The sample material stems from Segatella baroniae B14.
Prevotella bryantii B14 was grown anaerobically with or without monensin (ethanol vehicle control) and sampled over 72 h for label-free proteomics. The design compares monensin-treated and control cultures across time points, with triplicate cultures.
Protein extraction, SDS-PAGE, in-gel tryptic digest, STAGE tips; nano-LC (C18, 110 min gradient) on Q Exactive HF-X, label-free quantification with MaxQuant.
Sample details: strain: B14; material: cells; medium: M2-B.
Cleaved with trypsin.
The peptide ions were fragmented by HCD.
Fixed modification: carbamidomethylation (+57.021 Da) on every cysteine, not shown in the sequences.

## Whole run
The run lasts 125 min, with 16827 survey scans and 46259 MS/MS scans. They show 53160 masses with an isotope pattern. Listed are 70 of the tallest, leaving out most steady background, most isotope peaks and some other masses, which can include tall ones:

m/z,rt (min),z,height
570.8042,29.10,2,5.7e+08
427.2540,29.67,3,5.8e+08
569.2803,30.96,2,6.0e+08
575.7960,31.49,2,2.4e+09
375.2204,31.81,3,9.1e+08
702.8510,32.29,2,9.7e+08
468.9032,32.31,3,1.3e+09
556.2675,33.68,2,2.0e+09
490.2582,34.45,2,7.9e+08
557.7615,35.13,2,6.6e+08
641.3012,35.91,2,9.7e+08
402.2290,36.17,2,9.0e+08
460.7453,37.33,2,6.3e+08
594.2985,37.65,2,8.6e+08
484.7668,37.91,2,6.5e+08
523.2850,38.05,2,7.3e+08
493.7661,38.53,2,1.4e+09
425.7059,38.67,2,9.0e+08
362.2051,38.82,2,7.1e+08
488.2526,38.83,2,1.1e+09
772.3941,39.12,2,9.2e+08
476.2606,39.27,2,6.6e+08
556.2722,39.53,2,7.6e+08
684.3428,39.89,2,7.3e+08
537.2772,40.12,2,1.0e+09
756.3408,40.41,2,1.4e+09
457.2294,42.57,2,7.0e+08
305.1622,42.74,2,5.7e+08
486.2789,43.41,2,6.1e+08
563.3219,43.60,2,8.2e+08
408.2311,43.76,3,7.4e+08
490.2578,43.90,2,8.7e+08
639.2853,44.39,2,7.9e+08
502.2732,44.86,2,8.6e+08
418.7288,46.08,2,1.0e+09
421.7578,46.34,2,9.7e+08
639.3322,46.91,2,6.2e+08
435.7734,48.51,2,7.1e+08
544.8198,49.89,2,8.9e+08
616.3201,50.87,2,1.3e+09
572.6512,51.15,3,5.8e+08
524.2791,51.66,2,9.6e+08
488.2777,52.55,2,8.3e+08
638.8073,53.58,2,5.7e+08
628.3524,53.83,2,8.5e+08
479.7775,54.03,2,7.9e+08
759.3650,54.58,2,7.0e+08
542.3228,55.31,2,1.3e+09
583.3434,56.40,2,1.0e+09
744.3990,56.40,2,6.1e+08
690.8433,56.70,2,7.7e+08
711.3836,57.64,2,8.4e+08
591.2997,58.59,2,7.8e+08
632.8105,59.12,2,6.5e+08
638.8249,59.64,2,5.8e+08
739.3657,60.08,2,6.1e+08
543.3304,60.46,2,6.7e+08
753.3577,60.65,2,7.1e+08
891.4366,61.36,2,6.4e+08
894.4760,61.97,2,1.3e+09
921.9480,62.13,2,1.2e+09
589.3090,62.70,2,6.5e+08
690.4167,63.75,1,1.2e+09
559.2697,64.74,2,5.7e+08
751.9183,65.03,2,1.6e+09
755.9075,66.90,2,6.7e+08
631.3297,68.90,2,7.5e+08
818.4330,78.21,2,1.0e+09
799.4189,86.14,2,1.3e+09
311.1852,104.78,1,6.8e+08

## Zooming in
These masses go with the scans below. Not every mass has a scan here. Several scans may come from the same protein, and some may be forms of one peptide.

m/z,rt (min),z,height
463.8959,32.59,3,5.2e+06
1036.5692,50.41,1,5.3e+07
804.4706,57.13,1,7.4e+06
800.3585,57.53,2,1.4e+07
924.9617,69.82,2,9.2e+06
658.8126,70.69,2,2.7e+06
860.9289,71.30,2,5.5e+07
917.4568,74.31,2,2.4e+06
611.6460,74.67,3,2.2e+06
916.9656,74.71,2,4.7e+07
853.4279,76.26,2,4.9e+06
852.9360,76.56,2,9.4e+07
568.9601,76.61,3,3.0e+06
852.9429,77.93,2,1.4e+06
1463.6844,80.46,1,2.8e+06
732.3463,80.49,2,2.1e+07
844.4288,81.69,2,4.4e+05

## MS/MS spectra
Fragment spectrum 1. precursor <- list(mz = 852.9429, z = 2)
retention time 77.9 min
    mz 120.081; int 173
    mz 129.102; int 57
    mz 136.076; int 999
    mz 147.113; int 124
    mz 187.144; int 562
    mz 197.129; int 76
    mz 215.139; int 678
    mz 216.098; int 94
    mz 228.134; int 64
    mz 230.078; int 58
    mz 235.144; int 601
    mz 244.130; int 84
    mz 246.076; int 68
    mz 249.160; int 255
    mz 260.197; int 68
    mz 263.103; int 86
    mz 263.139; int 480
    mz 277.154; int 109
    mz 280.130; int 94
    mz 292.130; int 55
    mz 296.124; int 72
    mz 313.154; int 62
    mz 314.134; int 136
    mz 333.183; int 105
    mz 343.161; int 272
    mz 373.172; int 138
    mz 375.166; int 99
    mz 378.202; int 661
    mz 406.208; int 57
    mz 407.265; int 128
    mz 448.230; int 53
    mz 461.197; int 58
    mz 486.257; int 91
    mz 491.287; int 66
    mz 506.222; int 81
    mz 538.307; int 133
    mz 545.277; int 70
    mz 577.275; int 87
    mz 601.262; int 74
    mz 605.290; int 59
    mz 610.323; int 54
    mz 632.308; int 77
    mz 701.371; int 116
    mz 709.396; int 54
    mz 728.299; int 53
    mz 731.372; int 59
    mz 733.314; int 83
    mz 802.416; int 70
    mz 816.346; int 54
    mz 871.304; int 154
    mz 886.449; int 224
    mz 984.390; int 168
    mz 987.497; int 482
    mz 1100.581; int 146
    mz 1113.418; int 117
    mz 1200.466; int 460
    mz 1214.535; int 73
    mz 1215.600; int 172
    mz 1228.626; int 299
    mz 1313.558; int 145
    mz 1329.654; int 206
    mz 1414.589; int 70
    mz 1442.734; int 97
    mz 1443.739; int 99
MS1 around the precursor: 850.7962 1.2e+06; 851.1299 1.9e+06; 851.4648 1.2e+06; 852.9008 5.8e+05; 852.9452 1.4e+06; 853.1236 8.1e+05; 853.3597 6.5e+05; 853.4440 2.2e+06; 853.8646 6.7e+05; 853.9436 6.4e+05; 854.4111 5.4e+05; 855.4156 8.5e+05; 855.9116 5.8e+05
Putative IDs:
- VYLNDITGQYMFIK - fairly confident, 90%
Ions assigned: F immonium (120.081); y(1)-H2O (129.102); Y immonium (136.076); y(1) (147.113); a(2) (235.144); y(2) (260.197); b(2) (263.139); int LND (343.161); y(3) (407.265); int YLND (506.222); y(4) (538.307); b(5) (605.290); y(5) (701.371); y(7) (886.449); y(8) (987.497); y(9) (1100.581); y(10) (1215.600); y(11) (1329.654); y(12) (1442.734); y(12) M+1 (1443.739)

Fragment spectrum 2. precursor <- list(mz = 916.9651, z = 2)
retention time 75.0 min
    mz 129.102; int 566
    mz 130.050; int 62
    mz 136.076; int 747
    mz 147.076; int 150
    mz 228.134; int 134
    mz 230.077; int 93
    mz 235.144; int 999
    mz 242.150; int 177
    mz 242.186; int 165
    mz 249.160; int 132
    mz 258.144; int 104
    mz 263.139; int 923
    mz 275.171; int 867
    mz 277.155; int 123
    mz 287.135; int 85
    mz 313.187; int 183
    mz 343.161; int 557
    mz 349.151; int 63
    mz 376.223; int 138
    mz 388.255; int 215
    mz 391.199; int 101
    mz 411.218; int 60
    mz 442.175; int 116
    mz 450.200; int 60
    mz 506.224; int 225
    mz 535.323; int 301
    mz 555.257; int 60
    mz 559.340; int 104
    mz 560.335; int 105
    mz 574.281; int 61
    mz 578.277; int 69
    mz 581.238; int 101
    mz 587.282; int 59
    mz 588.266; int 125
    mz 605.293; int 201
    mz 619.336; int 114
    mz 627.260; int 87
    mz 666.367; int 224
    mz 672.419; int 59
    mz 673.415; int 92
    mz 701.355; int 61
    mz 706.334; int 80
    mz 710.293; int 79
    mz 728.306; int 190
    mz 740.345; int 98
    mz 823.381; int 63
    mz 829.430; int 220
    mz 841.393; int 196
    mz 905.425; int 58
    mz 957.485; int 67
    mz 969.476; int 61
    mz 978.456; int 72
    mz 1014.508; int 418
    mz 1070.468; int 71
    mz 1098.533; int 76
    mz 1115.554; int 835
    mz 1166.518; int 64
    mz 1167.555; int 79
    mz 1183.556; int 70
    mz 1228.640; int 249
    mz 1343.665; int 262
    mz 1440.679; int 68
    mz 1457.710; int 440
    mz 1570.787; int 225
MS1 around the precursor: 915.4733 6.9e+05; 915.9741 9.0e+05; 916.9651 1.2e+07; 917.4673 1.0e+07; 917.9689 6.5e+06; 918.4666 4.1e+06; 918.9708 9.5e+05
Relative to scan 1, this peptide measures about 128.04 Da heavier. The peaks in common include that scan's b(2) and b(5). Moved by the same mass: scan 1's y(3) to 535.323 (y(4) here), y(5) to 829.430 (y(6) here), y(7) to 1014.508 (y(8) here), y(8) to 1115.554 (y(9) here), y(9) to 1228.640 (y(10) here).
Putative IDs:
- VYLNDITGQYMFIKQ - confident, 99%
Ions assigned: y(1)-NH3 (130.050); Y immonium (136.076); y(1) (147.076); int LN (228.134); int ND (230.077); a(2) (235.144); int IK (242.186); int YL-CO (249.160); y(2)-NH3 (258.144); b(2) (263.139); y(2) (275.171); int YL (277.155); int TGQ (287.135); int LND (343.161); int GQY (349.151); b(3) (376.223); y(3) (388.255); int YLN (391.199); int TGQY (450.200); int YLND (506.224); y(4) (535.323); b(5)-H2O (587.282); b(5)-NH3 (588.266); b(5) (605.293); y(5) (666.367); b(6)-NH3 (701.355); y(6) (829.430); y(7) (957.485); y(8) (1014.508); y(9)-NH3 (1098.533); y(9) (1115.554); y(10) (1228.640); y(11) (1343.665); y(12)-NH3 (1440.679); y(12) (1457.710); y(13) (1570.787)

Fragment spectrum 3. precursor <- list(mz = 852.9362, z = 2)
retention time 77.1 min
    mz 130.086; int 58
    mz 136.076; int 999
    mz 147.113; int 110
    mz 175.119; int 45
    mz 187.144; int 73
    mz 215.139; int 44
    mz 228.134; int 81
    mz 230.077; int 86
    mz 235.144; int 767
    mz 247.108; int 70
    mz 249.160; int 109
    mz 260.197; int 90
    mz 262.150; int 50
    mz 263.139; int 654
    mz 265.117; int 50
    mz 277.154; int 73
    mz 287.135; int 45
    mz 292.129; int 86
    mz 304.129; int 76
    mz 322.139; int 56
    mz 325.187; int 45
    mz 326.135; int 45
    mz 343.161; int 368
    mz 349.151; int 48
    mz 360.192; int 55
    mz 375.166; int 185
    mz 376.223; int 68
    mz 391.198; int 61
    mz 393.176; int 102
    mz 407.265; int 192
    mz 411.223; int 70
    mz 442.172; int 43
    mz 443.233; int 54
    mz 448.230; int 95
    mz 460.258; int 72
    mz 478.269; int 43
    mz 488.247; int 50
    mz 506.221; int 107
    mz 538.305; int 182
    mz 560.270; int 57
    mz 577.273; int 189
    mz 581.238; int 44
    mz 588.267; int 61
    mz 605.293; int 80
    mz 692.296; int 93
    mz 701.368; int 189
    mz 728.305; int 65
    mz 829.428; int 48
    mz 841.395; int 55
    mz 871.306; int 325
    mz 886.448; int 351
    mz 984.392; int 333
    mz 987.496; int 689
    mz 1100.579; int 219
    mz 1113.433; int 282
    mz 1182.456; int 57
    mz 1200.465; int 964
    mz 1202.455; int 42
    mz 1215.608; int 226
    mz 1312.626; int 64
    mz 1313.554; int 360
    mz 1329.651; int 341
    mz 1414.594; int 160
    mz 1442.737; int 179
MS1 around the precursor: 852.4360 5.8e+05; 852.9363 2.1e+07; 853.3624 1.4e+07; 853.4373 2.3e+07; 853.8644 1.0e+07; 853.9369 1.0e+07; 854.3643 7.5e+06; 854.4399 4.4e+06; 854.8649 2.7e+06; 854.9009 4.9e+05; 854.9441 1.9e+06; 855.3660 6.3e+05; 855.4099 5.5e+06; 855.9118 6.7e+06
The same precursor as scan 1. The peaks in common include scan 1's y(4), y(5), y(7), y(8), y(9), y(10), y(11) and y(12).
Putative IDs:
- VYLNDITGQYMFIK - confident, 99%
Ions assigned: y(1)-NH3 (130.086); Y immonium (136.076); y(1) (147.113); int IT-CO (187.144); int IT (215.139); int LN (228.134); int ND (230.077); a(2) (235.144); int YL-CO (249.160); y(2) (260.197); b(2) (263.139); int YL (277.154); int TGQ (287.135); int QY (292.129); int LND (343.161); int GQY (349.151); b(3) (376.223); int YLN (391.198); y(3) (407.265); int YLND (506.221); y(4) (538.305); b(5)-NH3 (588.267); b(5) (605.293); y(5) (701.368); y(6) (829.428); y(7) (886.448); y(8) (987.496); y(9) (1100.579); y(10) (1215.608); y(11)-NH3 (1312.626); y(11) (1329.651); y(12) (1442.737)

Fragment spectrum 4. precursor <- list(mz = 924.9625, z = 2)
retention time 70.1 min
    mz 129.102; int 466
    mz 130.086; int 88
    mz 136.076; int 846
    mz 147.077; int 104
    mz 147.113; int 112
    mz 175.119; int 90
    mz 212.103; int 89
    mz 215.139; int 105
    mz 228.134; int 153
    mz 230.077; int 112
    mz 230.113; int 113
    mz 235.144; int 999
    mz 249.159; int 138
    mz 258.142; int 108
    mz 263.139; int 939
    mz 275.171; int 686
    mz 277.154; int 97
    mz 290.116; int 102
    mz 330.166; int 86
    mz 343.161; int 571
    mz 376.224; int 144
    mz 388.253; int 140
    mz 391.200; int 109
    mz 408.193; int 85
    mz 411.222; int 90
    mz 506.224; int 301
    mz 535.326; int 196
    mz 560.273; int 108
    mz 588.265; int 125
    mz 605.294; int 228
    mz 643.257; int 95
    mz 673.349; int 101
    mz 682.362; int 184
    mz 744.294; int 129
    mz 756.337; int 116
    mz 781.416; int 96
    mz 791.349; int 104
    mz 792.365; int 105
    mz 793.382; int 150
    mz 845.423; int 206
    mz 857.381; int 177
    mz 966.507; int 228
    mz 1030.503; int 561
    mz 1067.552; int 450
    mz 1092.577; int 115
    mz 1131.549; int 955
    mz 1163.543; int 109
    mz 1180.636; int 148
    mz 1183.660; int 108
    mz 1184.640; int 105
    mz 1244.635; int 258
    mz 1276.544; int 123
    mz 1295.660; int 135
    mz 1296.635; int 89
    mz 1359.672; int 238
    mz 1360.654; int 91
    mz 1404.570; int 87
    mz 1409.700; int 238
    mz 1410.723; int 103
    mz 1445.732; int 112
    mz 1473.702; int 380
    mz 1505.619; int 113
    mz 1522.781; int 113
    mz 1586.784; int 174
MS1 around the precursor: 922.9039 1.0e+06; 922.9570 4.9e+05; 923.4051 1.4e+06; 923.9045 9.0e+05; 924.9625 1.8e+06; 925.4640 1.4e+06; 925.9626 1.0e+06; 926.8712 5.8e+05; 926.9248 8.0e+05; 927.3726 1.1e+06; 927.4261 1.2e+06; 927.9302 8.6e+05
Compared with scan 2, this peptide measures about 15.99 Da heavier. Shared peaks include scan 2's b(2), b(3), b(5), y(1), y(2), y(3) and y(4). Moved by the same mass: that scan's y(5) to 682.362, y(6) to 845.423, y(8) to 1030.503, y(9) to 1131.549, y(10) to 1244.635.
Putative IDs:
- VYLNDITGQYM(+15.99)FIKQ - confident, 99%
Ions assigned: Y immonium (136.076); y(1) (147.077); int IT (215.139); int LN (228.134); int ND (230.077); a(2) (235.144); int YL-CO (249.159); y(2)-NH3 (258.142); b(2) (263.139); y(2) (275.171); int YL (277.154); int DIT (330.166); int LND (343.161); b(3) (376.224); y(3) (388.253); int YLN (391.200); int M(+15.99)FI (408.193); int YLND (506.224); y(4) (535.326); b(5)-NH3 (588.265); b(5) (605.294); y(5) (682.362); y(6) (845.423); y(8)-CH4SO (966.507); y(8) (1030.503); y(9)-CH4SO (1067.552); y(9) (1131.549); y(10)-CH4SO (1180.636); y(10) (1244.635); y(11)-CH4SO (1295.660); y(11) (1359.672); y(12)-CH4SO (1409.700); y(12) (1473.702); y(13)-CH4SO (1522.781); y(13) (1586.784)

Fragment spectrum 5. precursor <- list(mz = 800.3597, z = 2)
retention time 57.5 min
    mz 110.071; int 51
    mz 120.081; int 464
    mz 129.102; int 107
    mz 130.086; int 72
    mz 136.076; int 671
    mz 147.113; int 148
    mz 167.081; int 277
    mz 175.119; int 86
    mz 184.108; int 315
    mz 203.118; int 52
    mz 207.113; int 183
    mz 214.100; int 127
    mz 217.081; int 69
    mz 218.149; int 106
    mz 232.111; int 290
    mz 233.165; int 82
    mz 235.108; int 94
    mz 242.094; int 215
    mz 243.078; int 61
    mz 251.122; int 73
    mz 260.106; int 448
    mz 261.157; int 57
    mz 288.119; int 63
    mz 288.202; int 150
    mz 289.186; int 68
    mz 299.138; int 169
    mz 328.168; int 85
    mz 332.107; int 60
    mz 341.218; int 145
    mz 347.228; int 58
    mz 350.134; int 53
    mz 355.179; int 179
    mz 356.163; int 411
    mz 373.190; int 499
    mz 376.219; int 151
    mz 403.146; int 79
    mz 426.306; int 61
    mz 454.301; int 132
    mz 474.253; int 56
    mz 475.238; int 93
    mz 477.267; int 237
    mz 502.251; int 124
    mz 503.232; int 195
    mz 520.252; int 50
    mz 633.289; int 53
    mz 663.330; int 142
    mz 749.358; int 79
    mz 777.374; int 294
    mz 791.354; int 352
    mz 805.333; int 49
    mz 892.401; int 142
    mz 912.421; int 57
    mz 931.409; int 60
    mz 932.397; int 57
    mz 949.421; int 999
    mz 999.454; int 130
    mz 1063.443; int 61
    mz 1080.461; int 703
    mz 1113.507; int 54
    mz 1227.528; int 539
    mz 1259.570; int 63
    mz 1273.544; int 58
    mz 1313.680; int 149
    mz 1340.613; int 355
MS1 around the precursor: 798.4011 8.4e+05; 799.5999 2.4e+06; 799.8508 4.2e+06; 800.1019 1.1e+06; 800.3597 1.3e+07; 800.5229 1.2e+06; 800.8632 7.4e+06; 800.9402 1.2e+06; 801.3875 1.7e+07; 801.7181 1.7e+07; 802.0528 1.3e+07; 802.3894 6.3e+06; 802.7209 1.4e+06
Putative IDs: no reliable match

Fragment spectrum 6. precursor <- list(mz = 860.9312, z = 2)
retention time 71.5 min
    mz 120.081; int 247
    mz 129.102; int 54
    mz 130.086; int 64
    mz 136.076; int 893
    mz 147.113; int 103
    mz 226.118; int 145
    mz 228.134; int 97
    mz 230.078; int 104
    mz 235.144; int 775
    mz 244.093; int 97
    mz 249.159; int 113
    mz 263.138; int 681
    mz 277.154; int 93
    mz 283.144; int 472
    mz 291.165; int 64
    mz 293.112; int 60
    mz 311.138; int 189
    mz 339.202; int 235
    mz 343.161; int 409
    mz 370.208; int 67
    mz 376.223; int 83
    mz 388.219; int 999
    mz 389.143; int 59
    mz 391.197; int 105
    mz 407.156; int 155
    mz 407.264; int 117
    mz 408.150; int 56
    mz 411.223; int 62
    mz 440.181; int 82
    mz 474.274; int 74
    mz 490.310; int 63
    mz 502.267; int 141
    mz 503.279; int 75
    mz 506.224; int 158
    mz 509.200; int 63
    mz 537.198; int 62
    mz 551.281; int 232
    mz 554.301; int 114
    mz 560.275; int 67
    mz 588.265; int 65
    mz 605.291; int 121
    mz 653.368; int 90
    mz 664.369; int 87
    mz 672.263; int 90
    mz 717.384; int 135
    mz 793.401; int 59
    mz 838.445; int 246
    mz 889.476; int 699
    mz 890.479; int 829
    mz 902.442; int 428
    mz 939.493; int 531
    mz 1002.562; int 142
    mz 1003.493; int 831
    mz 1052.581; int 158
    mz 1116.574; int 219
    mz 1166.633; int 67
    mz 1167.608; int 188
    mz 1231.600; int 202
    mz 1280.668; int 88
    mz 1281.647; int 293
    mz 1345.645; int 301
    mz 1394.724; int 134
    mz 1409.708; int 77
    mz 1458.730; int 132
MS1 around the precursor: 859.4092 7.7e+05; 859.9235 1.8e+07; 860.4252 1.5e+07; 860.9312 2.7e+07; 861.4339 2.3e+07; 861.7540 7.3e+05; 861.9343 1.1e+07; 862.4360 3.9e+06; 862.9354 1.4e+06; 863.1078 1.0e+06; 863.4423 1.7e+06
Relative to scan 1, the neutral mass is about 15.98 Da heavier. Shared peaks include that scan's b(2), b(5), y(1) and y(3). Moved by the same mass: scan 1's y(7) to 902.442, y(8) to 1003.493, y(9) to 1116.574, y(10) to 1231.600, y(11) to 1345.645.
Putative IDs:
- VYLNDITGQYM(+15.99)FIK - confident, 99%
Ions assigned: F immonium (120.081); y(1)-H2O (129.102); y(1)-NH3 (130.086); Y immonium (136.076); y(1) (147.113); a(2) (235.144); b(2) (263.138); int LND (343.161); b(3) (376.223); int YLN (391.197); y(3) (407.264); int YLND (506.224); y(4) (554.301); b(5)-NH3 (588.265); b(5) (605.291); y(5)-CH4SO (653.368); y(7)-CH4SO (838.445); y(7) (902.442); y(8)-CH4SO (939.493); y(8) (1003.493); y(9)-CH4SO (1052.581); y(9) (1116.574); y(10)-CH4SO (1167.608); y(10) (1231.600); y(11)-CH4SO (1281.647); y(11) (1345.645); y(12)-CH4SO (1394.724); y(12) (1458.730)
Probably co-isolated: FYENYLPQLYPGSK, 2+, precursor 859.92. Ions: y(3) (291.165); b(2) (311.138); y(4) (388.219); b(3) (440.181); y(5) (551.281); y(6) (664.369); y(8) (889.476); y(9) (1002.562)

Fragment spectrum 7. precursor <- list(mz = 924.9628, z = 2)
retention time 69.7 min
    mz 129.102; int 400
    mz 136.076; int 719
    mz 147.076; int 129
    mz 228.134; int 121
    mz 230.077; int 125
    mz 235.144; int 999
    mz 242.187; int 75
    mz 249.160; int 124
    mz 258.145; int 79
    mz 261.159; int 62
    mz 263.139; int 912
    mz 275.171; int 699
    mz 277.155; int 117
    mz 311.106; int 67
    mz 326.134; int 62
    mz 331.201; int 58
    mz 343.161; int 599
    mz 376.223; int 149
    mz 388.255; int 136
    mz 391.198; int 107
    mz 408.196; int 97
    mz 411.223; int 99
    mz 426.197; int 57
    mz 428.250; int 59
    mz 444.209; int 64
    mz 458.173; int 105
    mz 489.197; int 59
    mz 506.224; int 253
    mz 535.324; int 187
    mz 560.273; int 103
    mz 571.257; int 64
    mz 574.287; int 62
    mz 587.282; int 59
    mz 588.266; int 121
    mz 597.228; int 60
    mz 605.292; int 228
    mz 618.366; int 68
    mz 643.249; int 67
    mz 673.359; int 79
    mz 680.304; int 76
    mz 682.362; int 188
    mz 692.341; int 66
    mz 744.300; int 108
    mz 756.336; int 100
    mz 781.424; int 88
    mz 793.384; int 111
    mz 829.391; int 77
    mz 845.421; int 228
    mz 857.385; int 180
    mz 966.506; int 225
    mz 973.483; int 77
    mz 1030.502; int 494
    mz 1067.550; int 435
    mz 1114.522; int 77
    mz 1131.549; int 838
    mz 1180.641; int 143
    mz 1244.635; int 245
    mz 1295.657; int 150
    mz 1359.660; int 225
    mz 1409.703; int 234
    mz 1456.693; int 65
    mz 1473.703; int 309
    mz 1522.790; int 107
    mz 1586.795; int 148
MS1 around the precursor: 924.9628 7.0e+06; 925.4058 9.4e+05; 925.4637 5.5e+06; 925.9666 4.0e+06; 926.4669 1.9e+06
The same precursor as scan 4 and at about the same time. The peaks in common include that scan's y(5), y(6), y(8), y(9), y(10), y(11), y(12) and y(13).
Putative IDs:
- VYLNDITGQYM(+15.99)FIKQ - confident, 99%
Ions assigned: Y immonium (136.076); y(1) (147.076); int LN (228.134); int ND (230.077); a(2) (235.144); int IK (242.187); int YL-CO (249.160); y(2)-NH3 (258.145); int FI (261.159); b(2) (263.139); y(2) (275.171); int YL (277.155); int YM(+15.99) (311.106); int LND (343.161); b(3) (376.223); y(3) (388.255); int YLN (391.198); int M(+15.99)FI (408.196); int NDIT (444.209); int YM(+15.99)F (458.173); int YLND (506.224); y(4) (535.324); int YM(+15.99)FI (571.257); b(5)-H2O (587.282); b(5)-NH3 (588.266); b(5) (605.292); y(5) (682.362); y(6)-CH4SO (781.424); y(6) (845.421); y(8)-CH4SO (966.506); y(7) (973.483); y(8) (1030.502); y(9)-CH4SO (1067.550); y(9)-NH3 (1114.522); y(9) (1131.549); y(10)-CH4SO (1180.641); y(10) (1244.635); y(11)-CH4SO (1295.657); y(11) (1359.660); y(12)-CH4SO (1409.703); y(12) (1473.703); y(13)-CH4SO (1522.790); y(13) (1586.795)

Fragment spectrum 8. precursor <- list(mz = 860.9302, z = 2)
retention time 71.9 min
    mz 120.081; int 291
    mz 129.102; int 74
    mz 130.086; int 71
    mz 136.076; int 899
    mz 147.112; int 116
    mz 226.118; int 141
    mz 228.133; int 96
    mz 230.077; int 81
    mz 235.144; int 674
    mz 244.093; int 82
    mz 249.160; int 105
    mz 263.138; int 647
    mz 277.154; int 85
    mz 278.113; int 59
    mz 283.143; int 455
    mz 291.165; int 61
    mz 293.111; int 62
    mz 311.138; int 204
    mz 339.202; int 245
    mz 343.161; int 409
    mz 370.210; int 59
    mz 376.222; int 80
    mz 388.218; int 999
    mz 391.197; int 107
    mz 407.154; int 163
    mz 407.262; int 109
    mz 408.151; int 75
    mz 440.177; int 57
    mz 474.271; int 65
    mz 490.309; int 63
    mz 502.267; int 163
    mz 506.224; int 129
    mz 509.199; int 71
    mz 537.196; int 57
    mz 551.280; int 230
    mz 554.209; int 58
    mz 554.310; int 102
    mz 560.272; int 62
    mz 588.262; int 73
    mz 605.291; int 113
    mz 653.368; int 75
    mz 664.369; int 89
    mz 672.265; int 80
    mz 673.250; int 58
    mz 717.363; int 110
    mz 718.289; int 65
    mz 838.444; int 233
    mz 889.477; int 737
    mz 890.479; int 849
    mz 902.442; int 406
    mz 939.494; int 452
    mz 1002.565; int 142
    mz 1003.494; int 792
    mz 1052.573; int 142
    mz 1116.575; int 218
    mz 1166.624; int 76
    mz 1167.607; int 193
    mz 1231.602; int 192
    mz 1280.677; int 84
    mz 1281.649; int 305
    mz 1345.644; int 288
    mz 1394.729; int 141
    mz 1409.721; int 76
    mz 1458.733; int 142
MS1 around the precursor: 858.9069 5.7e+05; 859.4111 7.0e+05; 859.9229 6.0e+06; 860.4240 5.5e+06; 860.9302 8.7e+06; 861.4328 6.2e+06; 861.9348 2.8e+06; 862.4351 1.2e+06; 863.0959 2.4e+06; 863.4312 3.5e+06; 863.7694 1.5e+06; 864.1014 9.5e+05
Same precursor as scan 6 and at about the same time. Recurring here: scan 6's y(1), y(3), y(7), y(8), y(9), y(10), y(11) and y(12).
Putative IDs:
- VYLNDITGQYM(+15.99)FIK - confident, 99%
Ions assigned: F immonium (120.081); y(1)-H2O (129.102); y(1)-NH3 (130.086); Y immonium (136.076); y(1) (147.112); a(2) (235.144); b(2) (263.138); int LND (343.161); b(3) (376.222); int YLN (391.197); y(3) (407.262); int YLND (506.224); b(5)-NH3 (588.262); b(5) (605.291); y(5)-CH4SO (653.368); y(5) (717.363); y(7)-CH4SO (838.444); y(7) (902.442); y(8)-CH4SO (939.494); y(8) (1003.494); y(9)-CH4SO (1052.573); y(9) (1116.575); y(10)-CH4SO (1167.607); y(10) (1231.602); y(11)-CH4SO (1281.649); y(11) (1345.644); y(12)-CH4SO (1394.729); y(12) (1458.733)
Probably co-isolated: FYENYLPQLYPGSK, 2+, precursor 859.92. Ions: y(3) (291.165); b(2) (311.138); y(4) (388.218); y(5) (551.280); y(6) (664.369); y(8) (889.477); y(9) (1002.565)

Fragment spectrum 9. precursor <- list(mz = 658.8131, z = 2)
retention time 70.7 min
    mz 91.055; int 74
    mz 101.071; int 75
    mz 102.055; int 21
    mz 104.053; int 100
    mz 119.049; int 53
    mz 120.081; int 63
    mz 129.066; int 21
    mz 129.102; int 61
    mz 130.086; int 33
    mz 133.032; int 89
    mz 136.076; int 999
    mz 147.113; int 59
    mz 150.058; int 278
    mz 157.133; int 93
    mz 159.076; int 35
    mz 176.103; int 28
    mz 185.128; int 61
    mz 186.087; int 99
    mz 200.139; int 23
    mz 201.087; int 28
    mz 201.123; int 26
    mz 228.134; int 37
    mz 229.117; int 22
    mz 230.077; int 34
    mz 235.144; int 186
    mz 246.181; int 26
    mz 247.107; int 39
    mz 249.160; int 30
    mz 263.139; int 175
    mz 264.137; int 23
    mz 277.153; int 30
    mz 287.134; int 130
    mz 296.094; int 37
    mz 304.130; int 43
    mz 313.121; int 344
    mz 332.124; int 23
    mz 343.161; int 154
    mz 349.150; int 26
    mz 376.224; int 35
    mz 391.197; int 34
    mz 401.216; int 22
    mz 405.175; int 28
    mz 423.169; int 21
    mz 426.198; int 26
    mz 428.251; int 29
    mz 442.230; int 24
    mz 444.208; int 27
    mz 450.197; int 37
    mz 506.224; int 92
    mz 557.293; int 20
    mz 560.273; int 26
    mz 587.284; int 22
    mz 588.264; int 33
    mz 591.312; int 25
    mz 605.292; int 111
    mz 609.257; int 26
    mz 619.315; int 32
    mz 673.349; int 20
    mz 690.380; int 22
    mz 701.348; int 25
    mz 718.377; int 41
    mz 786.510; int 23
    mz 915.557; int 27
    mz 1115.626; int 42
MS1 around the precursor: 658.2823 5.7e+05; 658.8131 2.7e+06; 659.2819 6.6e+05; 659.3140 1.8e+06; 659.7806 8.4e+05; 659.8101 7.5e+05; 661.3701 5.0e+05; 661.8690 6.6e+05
Against scan 3, this peptide measures about 388.25 Da lighter. Shared peaks include that scan's b(2), b(3) and b(5). Shifted by that mass: scan 3's y(4) to 150.058 (y(1) here), y(5) to 313.121 (y(2) here).
Putative IDs:
- VYLNDITGQYM - confident, 99%
Ions assigned: Q immonium (101.071); M immonium (104.053); Y immonium (136.076); y(1) (150.058); int TG (159.076); int GQ (186.087); int LN-CO (200.139); int DI-CO (201.123); int LN (228.134); int DI (229.117); int ND (230.077); a(2) (235.144); int YL-CO (249.160); b(2) (263.139); int YL (277.153); int TGQ (287.134); y(2) (313.121); int LND (343.161); int GQY (349.150); b(3) (376.224); int YLN (391.197); y(3)-H2O (423.169); int NDIT (444.208); int TGQY (450.197); int YLND (506.224); b(5)-H2O (587.284); b(5)-NH3 (588.264); b(5) (605.292); a(6) (690.380); b(6)-NH3 (701.348); b(6) (718.377)

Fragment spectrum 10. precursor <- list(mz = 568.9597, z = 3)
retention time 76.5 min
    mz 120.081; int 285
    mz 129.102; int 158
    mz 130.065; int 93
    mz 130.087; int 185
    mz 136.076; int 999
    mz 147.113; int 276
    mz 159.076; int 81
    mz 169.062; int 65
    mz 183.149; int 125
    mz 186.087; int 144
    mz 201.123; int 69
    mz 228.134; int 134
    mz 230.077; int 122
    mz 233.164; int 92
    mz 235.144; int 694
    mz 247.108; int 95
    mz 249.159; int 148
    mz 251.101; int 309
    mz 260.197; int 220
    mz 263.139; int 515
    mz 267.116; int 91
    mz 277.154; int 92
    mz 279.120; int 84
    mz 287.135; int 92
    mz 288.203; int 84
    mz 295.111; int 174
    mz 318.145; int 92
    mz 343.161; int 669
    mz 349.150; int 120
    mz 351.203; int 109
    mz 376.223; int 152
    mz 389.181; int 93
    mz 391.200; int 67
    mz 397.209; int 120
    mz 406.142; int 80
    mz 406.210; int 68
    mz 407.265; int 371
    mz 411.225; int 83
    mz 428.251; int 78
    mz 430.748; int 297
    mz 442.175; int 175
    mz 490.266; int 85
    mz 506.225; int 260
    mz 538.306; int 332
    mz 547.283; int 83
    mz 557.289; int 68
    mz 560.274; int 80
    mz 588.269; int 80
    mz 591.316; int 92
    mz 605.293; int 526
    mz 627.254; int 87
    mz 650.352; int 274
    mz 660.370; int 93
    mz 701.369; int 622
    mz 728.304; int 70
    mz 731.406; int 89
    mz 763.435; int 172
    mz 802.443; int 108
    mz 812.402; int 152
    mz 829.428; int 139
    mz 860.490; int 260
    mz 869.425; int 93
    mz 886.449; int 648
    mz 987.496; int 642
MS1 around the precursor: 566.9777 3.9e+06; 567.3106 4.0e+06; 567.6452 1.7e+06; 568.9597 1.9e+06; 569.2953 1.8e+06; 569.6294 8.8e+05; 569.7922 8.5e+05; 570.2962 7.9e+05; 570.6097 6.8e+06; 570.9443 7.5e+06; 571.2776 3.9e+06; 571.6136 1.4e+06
Same neutral mass as scan 3, at another charge. Shared peaks include that scan's y(1), y(2), y(3), y(4), y(5), y(6), y(7) and y(8).
Putative IDs:
- VYLNDITGQYMFIK - confident, 99%
Ions assigned: F immonium (120.081); y(1)-H2O (129.102); y(1)-NH3 (130.087); Y immonium (136.076); y(1) (147.113); int TG (159.076); int GQ (186.087); int LN (228.134); int ND (230.077); a(2) (235.144); int YL-CO (249.159); y(2) (260.197); b(2) (263.139); int YM-CO (267.116); int YL (277.154); int TGQ (287.135); int YM (295.111); int LND (343.161); int GQY (349.150); b(3) (376.223); int YLN (391.200); y(3) (407.265); b(4) (490.266); int YLND (506.225); y(4) (538.306); b(5)-NH3 (588.269); b(5) (605.293); y(5) (701.369); y(6)-NH3 (812.402); y(6) (829.428); y(7)-NH3 (869.425); y(7) (886.449); y(8) (987.496)
Probably co-isolated: DYPIDAIFGK, 2+, precursor 569.79. Ions: y(3) (351.203); y(6) (650.352); y(7) (763.435); y(8) (860.490)

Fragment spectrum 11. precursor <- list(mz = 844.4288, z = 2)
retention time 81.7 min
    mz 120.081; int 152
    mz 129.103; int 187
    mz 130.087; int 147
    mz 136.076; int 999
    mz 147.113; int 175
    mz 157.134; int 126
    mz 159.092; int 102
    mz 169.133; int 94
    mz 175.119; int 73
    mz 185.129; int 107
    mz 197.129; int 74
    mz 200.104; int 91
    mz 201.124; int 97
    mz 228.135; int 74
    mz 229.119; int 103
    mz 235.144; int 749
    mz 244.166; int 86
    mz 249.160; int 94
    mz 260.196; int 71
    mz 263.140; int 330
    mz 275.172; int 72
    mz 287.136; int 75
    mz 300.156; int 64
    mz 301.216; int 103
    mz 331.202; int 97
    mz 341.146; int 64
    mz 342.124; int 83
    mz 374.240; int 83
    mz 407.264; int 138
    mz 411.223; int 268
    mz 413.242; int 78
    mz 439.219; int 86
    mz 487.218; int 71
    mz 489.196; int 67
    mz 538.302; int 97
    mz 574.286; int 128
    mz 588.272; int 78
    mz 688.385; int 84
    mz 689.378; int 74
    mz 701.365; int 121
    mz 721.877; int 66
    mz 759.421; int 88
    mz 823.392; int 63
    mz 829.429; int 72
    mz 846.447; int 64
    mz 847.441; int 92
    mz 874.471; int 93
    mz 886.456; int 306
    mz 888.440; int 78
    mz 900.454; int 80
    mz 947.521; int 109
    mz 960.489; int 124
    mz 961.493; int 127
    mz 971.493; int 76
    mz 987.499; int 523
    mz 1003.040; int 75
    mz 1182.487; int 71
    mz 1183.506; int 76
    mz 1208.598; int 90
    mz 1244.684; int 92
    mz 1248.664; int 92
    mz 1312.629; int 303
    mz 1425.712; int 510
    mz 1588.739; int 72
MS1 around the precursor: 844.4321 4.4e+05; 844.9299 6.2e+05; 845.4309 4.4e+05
Putative IDs:
- VYLN(-17.03)DITGQYMFIK - tentative, 40%
Ions assigned: F immonium (120.081); y(1)-H2O (129.103); y(1)-NH3 (130.087); Y immonium (136.076); y(1) (147.113); int DI-CO (201.124); int DI (229.119); a(2) (235.144); y(2) (260.196); b(2) (263.140); int TGQ (287.136); y(3) (407.264); int LN(-17.03)DI (439.219); int YLN(-17.03)D (489.196); y(4) (538.302); b(5) (588.272); y(5) (701.365); y(6) (829.429); y(7) (886.456); y(8) (987.499); y(11) (1312.629); y(12) (1425.712)

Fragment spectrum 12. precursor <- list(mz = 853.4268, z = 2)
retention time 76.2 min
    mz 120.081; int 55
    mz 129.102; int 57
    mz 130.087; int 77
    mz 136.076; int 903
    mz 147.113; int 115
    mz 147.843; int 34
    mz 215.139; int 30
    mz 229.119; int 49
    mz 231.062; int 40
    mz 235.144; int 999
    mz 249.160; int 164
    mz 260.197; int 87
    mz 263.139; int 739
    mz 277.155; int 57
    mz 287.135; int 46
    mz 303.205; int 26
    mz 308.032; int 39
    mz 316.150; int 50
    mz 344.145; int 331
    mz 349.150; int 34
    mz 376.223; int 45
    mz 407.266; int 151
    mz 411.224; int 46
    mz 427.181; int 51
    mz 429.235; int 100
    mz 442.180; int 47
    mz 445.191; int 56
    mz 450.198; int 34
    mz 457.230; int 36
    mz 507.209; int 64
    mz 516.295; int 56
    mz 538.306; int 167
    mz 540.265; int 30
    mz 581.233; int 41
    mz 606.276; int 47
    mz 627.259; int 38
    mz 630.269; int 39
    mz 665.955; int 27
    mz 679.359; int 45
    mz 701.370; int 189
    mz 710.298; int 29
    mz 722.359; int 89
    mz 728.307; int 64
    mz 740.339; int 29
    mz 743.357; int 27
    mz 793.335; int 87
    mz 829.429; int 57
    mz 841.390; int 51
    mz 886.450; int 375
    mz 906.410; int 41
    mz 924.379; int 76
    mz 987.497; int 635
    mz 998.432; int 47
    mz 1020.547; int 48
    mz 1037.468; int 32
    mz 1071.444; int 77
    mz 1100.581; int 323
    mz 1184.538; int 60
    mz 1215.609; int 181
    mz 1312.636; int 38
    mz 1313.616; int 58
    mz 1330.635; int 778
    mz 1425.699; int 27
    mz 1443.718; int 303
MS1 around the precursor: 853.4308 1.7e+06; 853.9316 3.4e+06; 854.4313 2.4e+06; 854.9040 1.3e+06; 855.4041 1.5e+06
Against scan 1, the neutral mass is about 0.97 Da heavier. Shared peaks include scan 1's y(2), y(3), y(4), y(5), y(7), y(8), y(9) and y(10). Shifted by that mass: scan 1's y(11) to 1330.635, y(12) to 1443.718.
Putative IDs:
- VYLN(+0.98)DITGQYMFIK - confident, 99%
Ions assigned: F immonium (120.081); y(1)-H2O (129.102); y(1)-NH3 (130.087); Y immonium (136.076); y(1) (147.113); int IT (215.139); int LN(+0.98) (229.119); int N(+0.98)D (231.062); a(2) (235.144); int YL-CO (249.160); y(2) (260.197); b(2) (263.139); int YL (277.155); int TGQ (287.135); int LN(+0.98)D (344.145); int GQY (349.150); b(3) (376.223); y(3) (407.266); int YMF (442.180); int N(+0.98)DIT (445.191); int TGQY (450.198); int LN(+0.98)DI (457.230); int YLN(+0.98)D (507.209); y(4) (538.306); b(5) (606.276); y(5) (701.370); y(12)++ (722.359); y(6) (829.429); y(7) (886.450); y(8) (987.497); y(9) (1100.581); y(10) (1215.609); y(11)-H2O (1312.636); y(11)-NH3 (1313.616); y(11) (1330.635); y(12)-H2O (1425.699); y(12) (1443.718)

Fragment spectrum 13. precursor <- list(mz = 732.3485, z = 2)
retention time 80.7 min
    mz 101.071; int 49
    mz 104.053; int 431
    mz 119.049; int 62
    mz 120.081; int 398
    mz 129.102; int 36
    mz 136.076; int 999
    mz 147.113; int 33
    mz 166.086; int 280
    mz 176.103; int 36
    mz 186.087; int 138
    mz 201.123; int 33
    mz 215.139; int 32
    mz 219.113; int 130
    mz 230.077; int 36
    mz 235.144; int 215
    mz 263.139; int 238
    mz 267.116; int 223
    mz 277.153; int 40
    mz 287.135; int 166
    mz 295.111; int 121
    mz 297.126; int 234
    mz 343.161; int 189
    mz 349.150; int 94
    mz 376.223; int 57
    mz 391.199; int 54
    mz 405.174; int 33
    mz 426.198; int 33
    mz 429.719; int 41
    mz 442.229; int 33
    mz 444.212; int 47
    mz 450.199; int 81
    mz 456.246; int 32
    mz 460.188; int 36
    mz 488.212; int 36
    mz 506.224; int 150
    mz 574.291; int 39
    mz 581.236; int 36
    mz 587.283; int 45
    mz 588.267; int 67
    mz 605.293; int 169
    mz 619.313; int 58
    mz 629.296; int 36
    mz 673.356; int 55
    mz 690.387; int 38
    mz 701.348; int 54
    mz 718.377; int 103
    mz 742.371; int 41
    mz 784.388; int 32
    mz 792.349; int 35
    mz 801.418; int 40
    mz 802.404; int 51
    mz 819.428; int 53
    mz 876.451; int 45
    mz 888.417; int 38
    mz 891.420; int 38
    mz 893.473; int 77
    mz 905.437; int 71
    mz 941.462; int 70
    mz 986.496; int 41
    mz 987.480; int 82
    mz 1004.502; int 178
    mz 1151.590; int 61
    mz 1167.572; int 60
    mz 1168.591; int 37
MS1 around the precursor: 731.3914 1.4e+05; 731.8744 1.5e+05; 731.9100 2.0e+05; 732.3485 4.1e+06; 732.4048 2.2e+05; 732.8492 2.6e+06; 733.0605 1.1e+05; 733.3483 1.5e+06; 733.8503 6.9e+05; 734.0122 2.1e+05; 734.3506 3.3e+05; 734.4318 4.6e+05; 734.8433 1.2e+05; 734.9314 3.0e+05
Against scan 9, the neutral mass is about 147.07 Da heavier. The peaks in common include that scan's b(2), b(3), b(5) and b(6). Moved by the same mass: that scan's y(1) to 297.126 (y(2) here), y(2) to 460.188 (y(3) here).
Putative IDs:
- VYLNDITGQYMF - confident, 99%
Ions assigned: Q immonium (101.071); M immonium (104.053); F immonium (120.081); Y immonium (136.076); y(1) (166.086); int GQ (186.087); int IT (215.139); int ND (230.077); a(2) (235.144); b(2) (263.139); int YM-CO (267.116); int YL (277.153); int TGQ (287.135); int YM (295.111); y(2) (297.126); int LND (343.161); int GQY (349.150); b(3) (376.223); int YLN (391.199); int TGQY (450.199); int LNDI (456.246); y(3) (460.188); int YLND (506.224); b(5)-H2O (587.283); b(5)-NH3 (588.267); b(5) (605.293); a(6) (690.387); b(6)-NH3 (701.348); b(6) (718.377); b(7)-H2O (801.418); b(7)-NH3 (802.404); b(7) (819.428); b(8) (876.451); b(9)-H2O (986.496); b(9)-NH3 (987.480); b(9) (1004.502); b(10) (1167.572)

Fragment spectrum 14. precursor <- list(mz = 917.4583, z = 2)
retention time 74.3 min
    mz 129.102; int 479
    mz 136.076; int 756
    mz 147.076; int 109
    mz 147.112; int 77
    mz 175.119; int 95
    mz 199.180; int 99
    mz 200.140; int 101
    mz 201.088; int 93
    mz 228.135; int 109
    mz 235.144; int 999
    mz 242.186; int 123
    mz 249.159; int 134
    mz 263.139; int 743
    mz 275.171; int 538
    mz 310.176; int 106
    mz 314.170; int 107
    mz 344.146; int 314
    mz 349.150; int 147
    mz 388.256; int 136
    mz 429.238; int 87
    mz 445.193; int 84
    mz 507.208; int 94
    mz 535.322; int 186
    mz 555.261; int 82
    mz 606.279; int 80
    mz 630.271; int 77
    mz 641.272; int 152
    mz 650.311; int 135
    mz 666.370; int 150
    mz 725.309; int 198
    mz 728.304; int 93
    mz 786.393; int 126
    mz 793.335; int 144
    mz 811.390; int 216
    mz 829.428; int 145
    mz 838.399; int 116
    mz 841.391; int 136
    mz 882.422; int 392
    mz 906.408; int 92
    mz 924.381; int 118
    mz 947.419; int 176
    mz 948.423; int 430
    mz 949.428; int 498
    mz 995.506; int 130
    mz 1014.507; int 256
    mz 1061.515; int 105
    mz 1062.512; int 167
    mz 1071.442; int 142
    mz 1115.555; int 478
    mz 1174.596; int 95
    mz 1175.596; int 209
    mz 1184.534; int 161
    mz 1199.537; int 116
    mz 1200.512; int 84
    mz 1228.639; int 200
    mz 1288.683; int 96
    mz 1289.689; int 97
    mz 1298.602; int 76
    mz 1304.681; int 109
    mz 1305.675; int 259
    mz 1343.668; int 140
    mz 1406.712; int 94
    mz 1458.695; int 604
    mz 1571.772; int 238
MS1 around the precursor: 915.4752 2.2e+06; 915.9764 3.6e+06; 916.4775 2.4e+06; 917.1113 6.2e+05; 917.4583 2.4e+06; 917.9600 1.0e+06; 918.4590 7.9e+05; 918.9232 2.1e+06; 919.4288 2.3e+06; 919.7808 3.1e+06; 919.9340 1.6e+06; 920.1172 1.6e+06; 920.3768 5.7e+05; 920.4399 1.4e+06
Against scan 2, this peptide measures about 0.99 Da heavier. The peaks in common include scan 2's y(3), y(4), y(5), y(6), y(8), y(9), y(10) and y(11). Shifted by that mass: scan 2's b(5) to 606.279, y(12) to 1458.695, y(13) to 1571.772.
Putative IDs:
- VYLN(+0.98)DITGQYMFIKQ - confident, 99%
Ions assigned: Y immonium (136.076); y(1) (147.076); a(2) (235.144); int IK (242.186); b(2) (263.139); y(2) (275.171); int LN(+0.98)D (344.146); int GQY (349.150); y(3) (388.256); int N(+0.98)DIT (445.193); int YLN(+0.98)D (507.208); y(4) (535.322); int YMFI (555.261); b(5) (606.279); y(5) (666.370); y(13)++ (786.393); y(6) (829.428); y(8) (1014.507); y(9) (1115.555); y(10) (1228.639); y(11) (1343.668); y(12) (1458.695); y(13) (1571.772)

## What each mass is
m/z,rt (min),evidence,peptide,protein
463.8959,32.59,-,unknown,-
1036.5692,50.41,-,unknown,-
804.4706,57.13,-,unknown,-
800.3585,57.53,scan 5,unknown,-
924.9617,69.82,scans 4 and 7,VYLNDITGQYM(+15.99)FIKQ,Outer membrane protein (D8DXY1)
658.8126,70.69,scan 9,VYLNDITGQYM,Outer membrane protein (D8DXY1)
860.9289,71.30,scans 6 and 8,VYLNDITGQYM(+15.99)FIK,Outer membrane protein (D8DXY1)
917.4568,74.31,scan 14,VYLN(+0.98)DITGQYMFIKQ,Outer membrane protein (D8DXY1)
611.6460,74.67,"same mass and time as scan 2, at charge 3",VYLNDITGQYMFIKQ,Outer membrane protein (D8DXY1)
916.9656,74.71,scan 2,VYLNDITGQYMFIKQ,Outer membrane protein (D8DXY1)
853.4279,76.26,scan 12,VYLN(+0.98)DITGQYMFIK,Outer membrane protein (D8DXY1)
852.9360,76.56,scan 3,VYLNDITGQYMFIK,Outer membrane protein (D8DXY1)
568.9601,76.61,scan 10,VYLNDITGQYMFIK,Outer membrane protein (D8DXY1)
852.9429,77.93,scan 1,VYLNDITGQYMFIK,Outer membrane protein (D8DXY1)
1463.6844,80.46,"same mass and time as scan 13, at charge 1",VYLNDITGQYMF,Outer membrane protein (D8DXY1)
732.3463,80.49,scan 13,VYLNDITGQYMF,Outer membrane protein (D8DXY1)
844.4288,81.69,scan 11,VYLN(-17.03)DITGQYMFIK (only a guess),"Outer membrane protein (D8DXY1), if the peptide is right"

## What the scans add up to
- Scans 1, 2, 3, 4, 6, 7, 8, 9, 10, 12, 13 and 14: 4 peptides of Outer membrane protein (PBR_0330, D8DXY1, Segatella baroniae). These scans cover residues 388-402 of its 402 residues. Scan 11 may belong here too.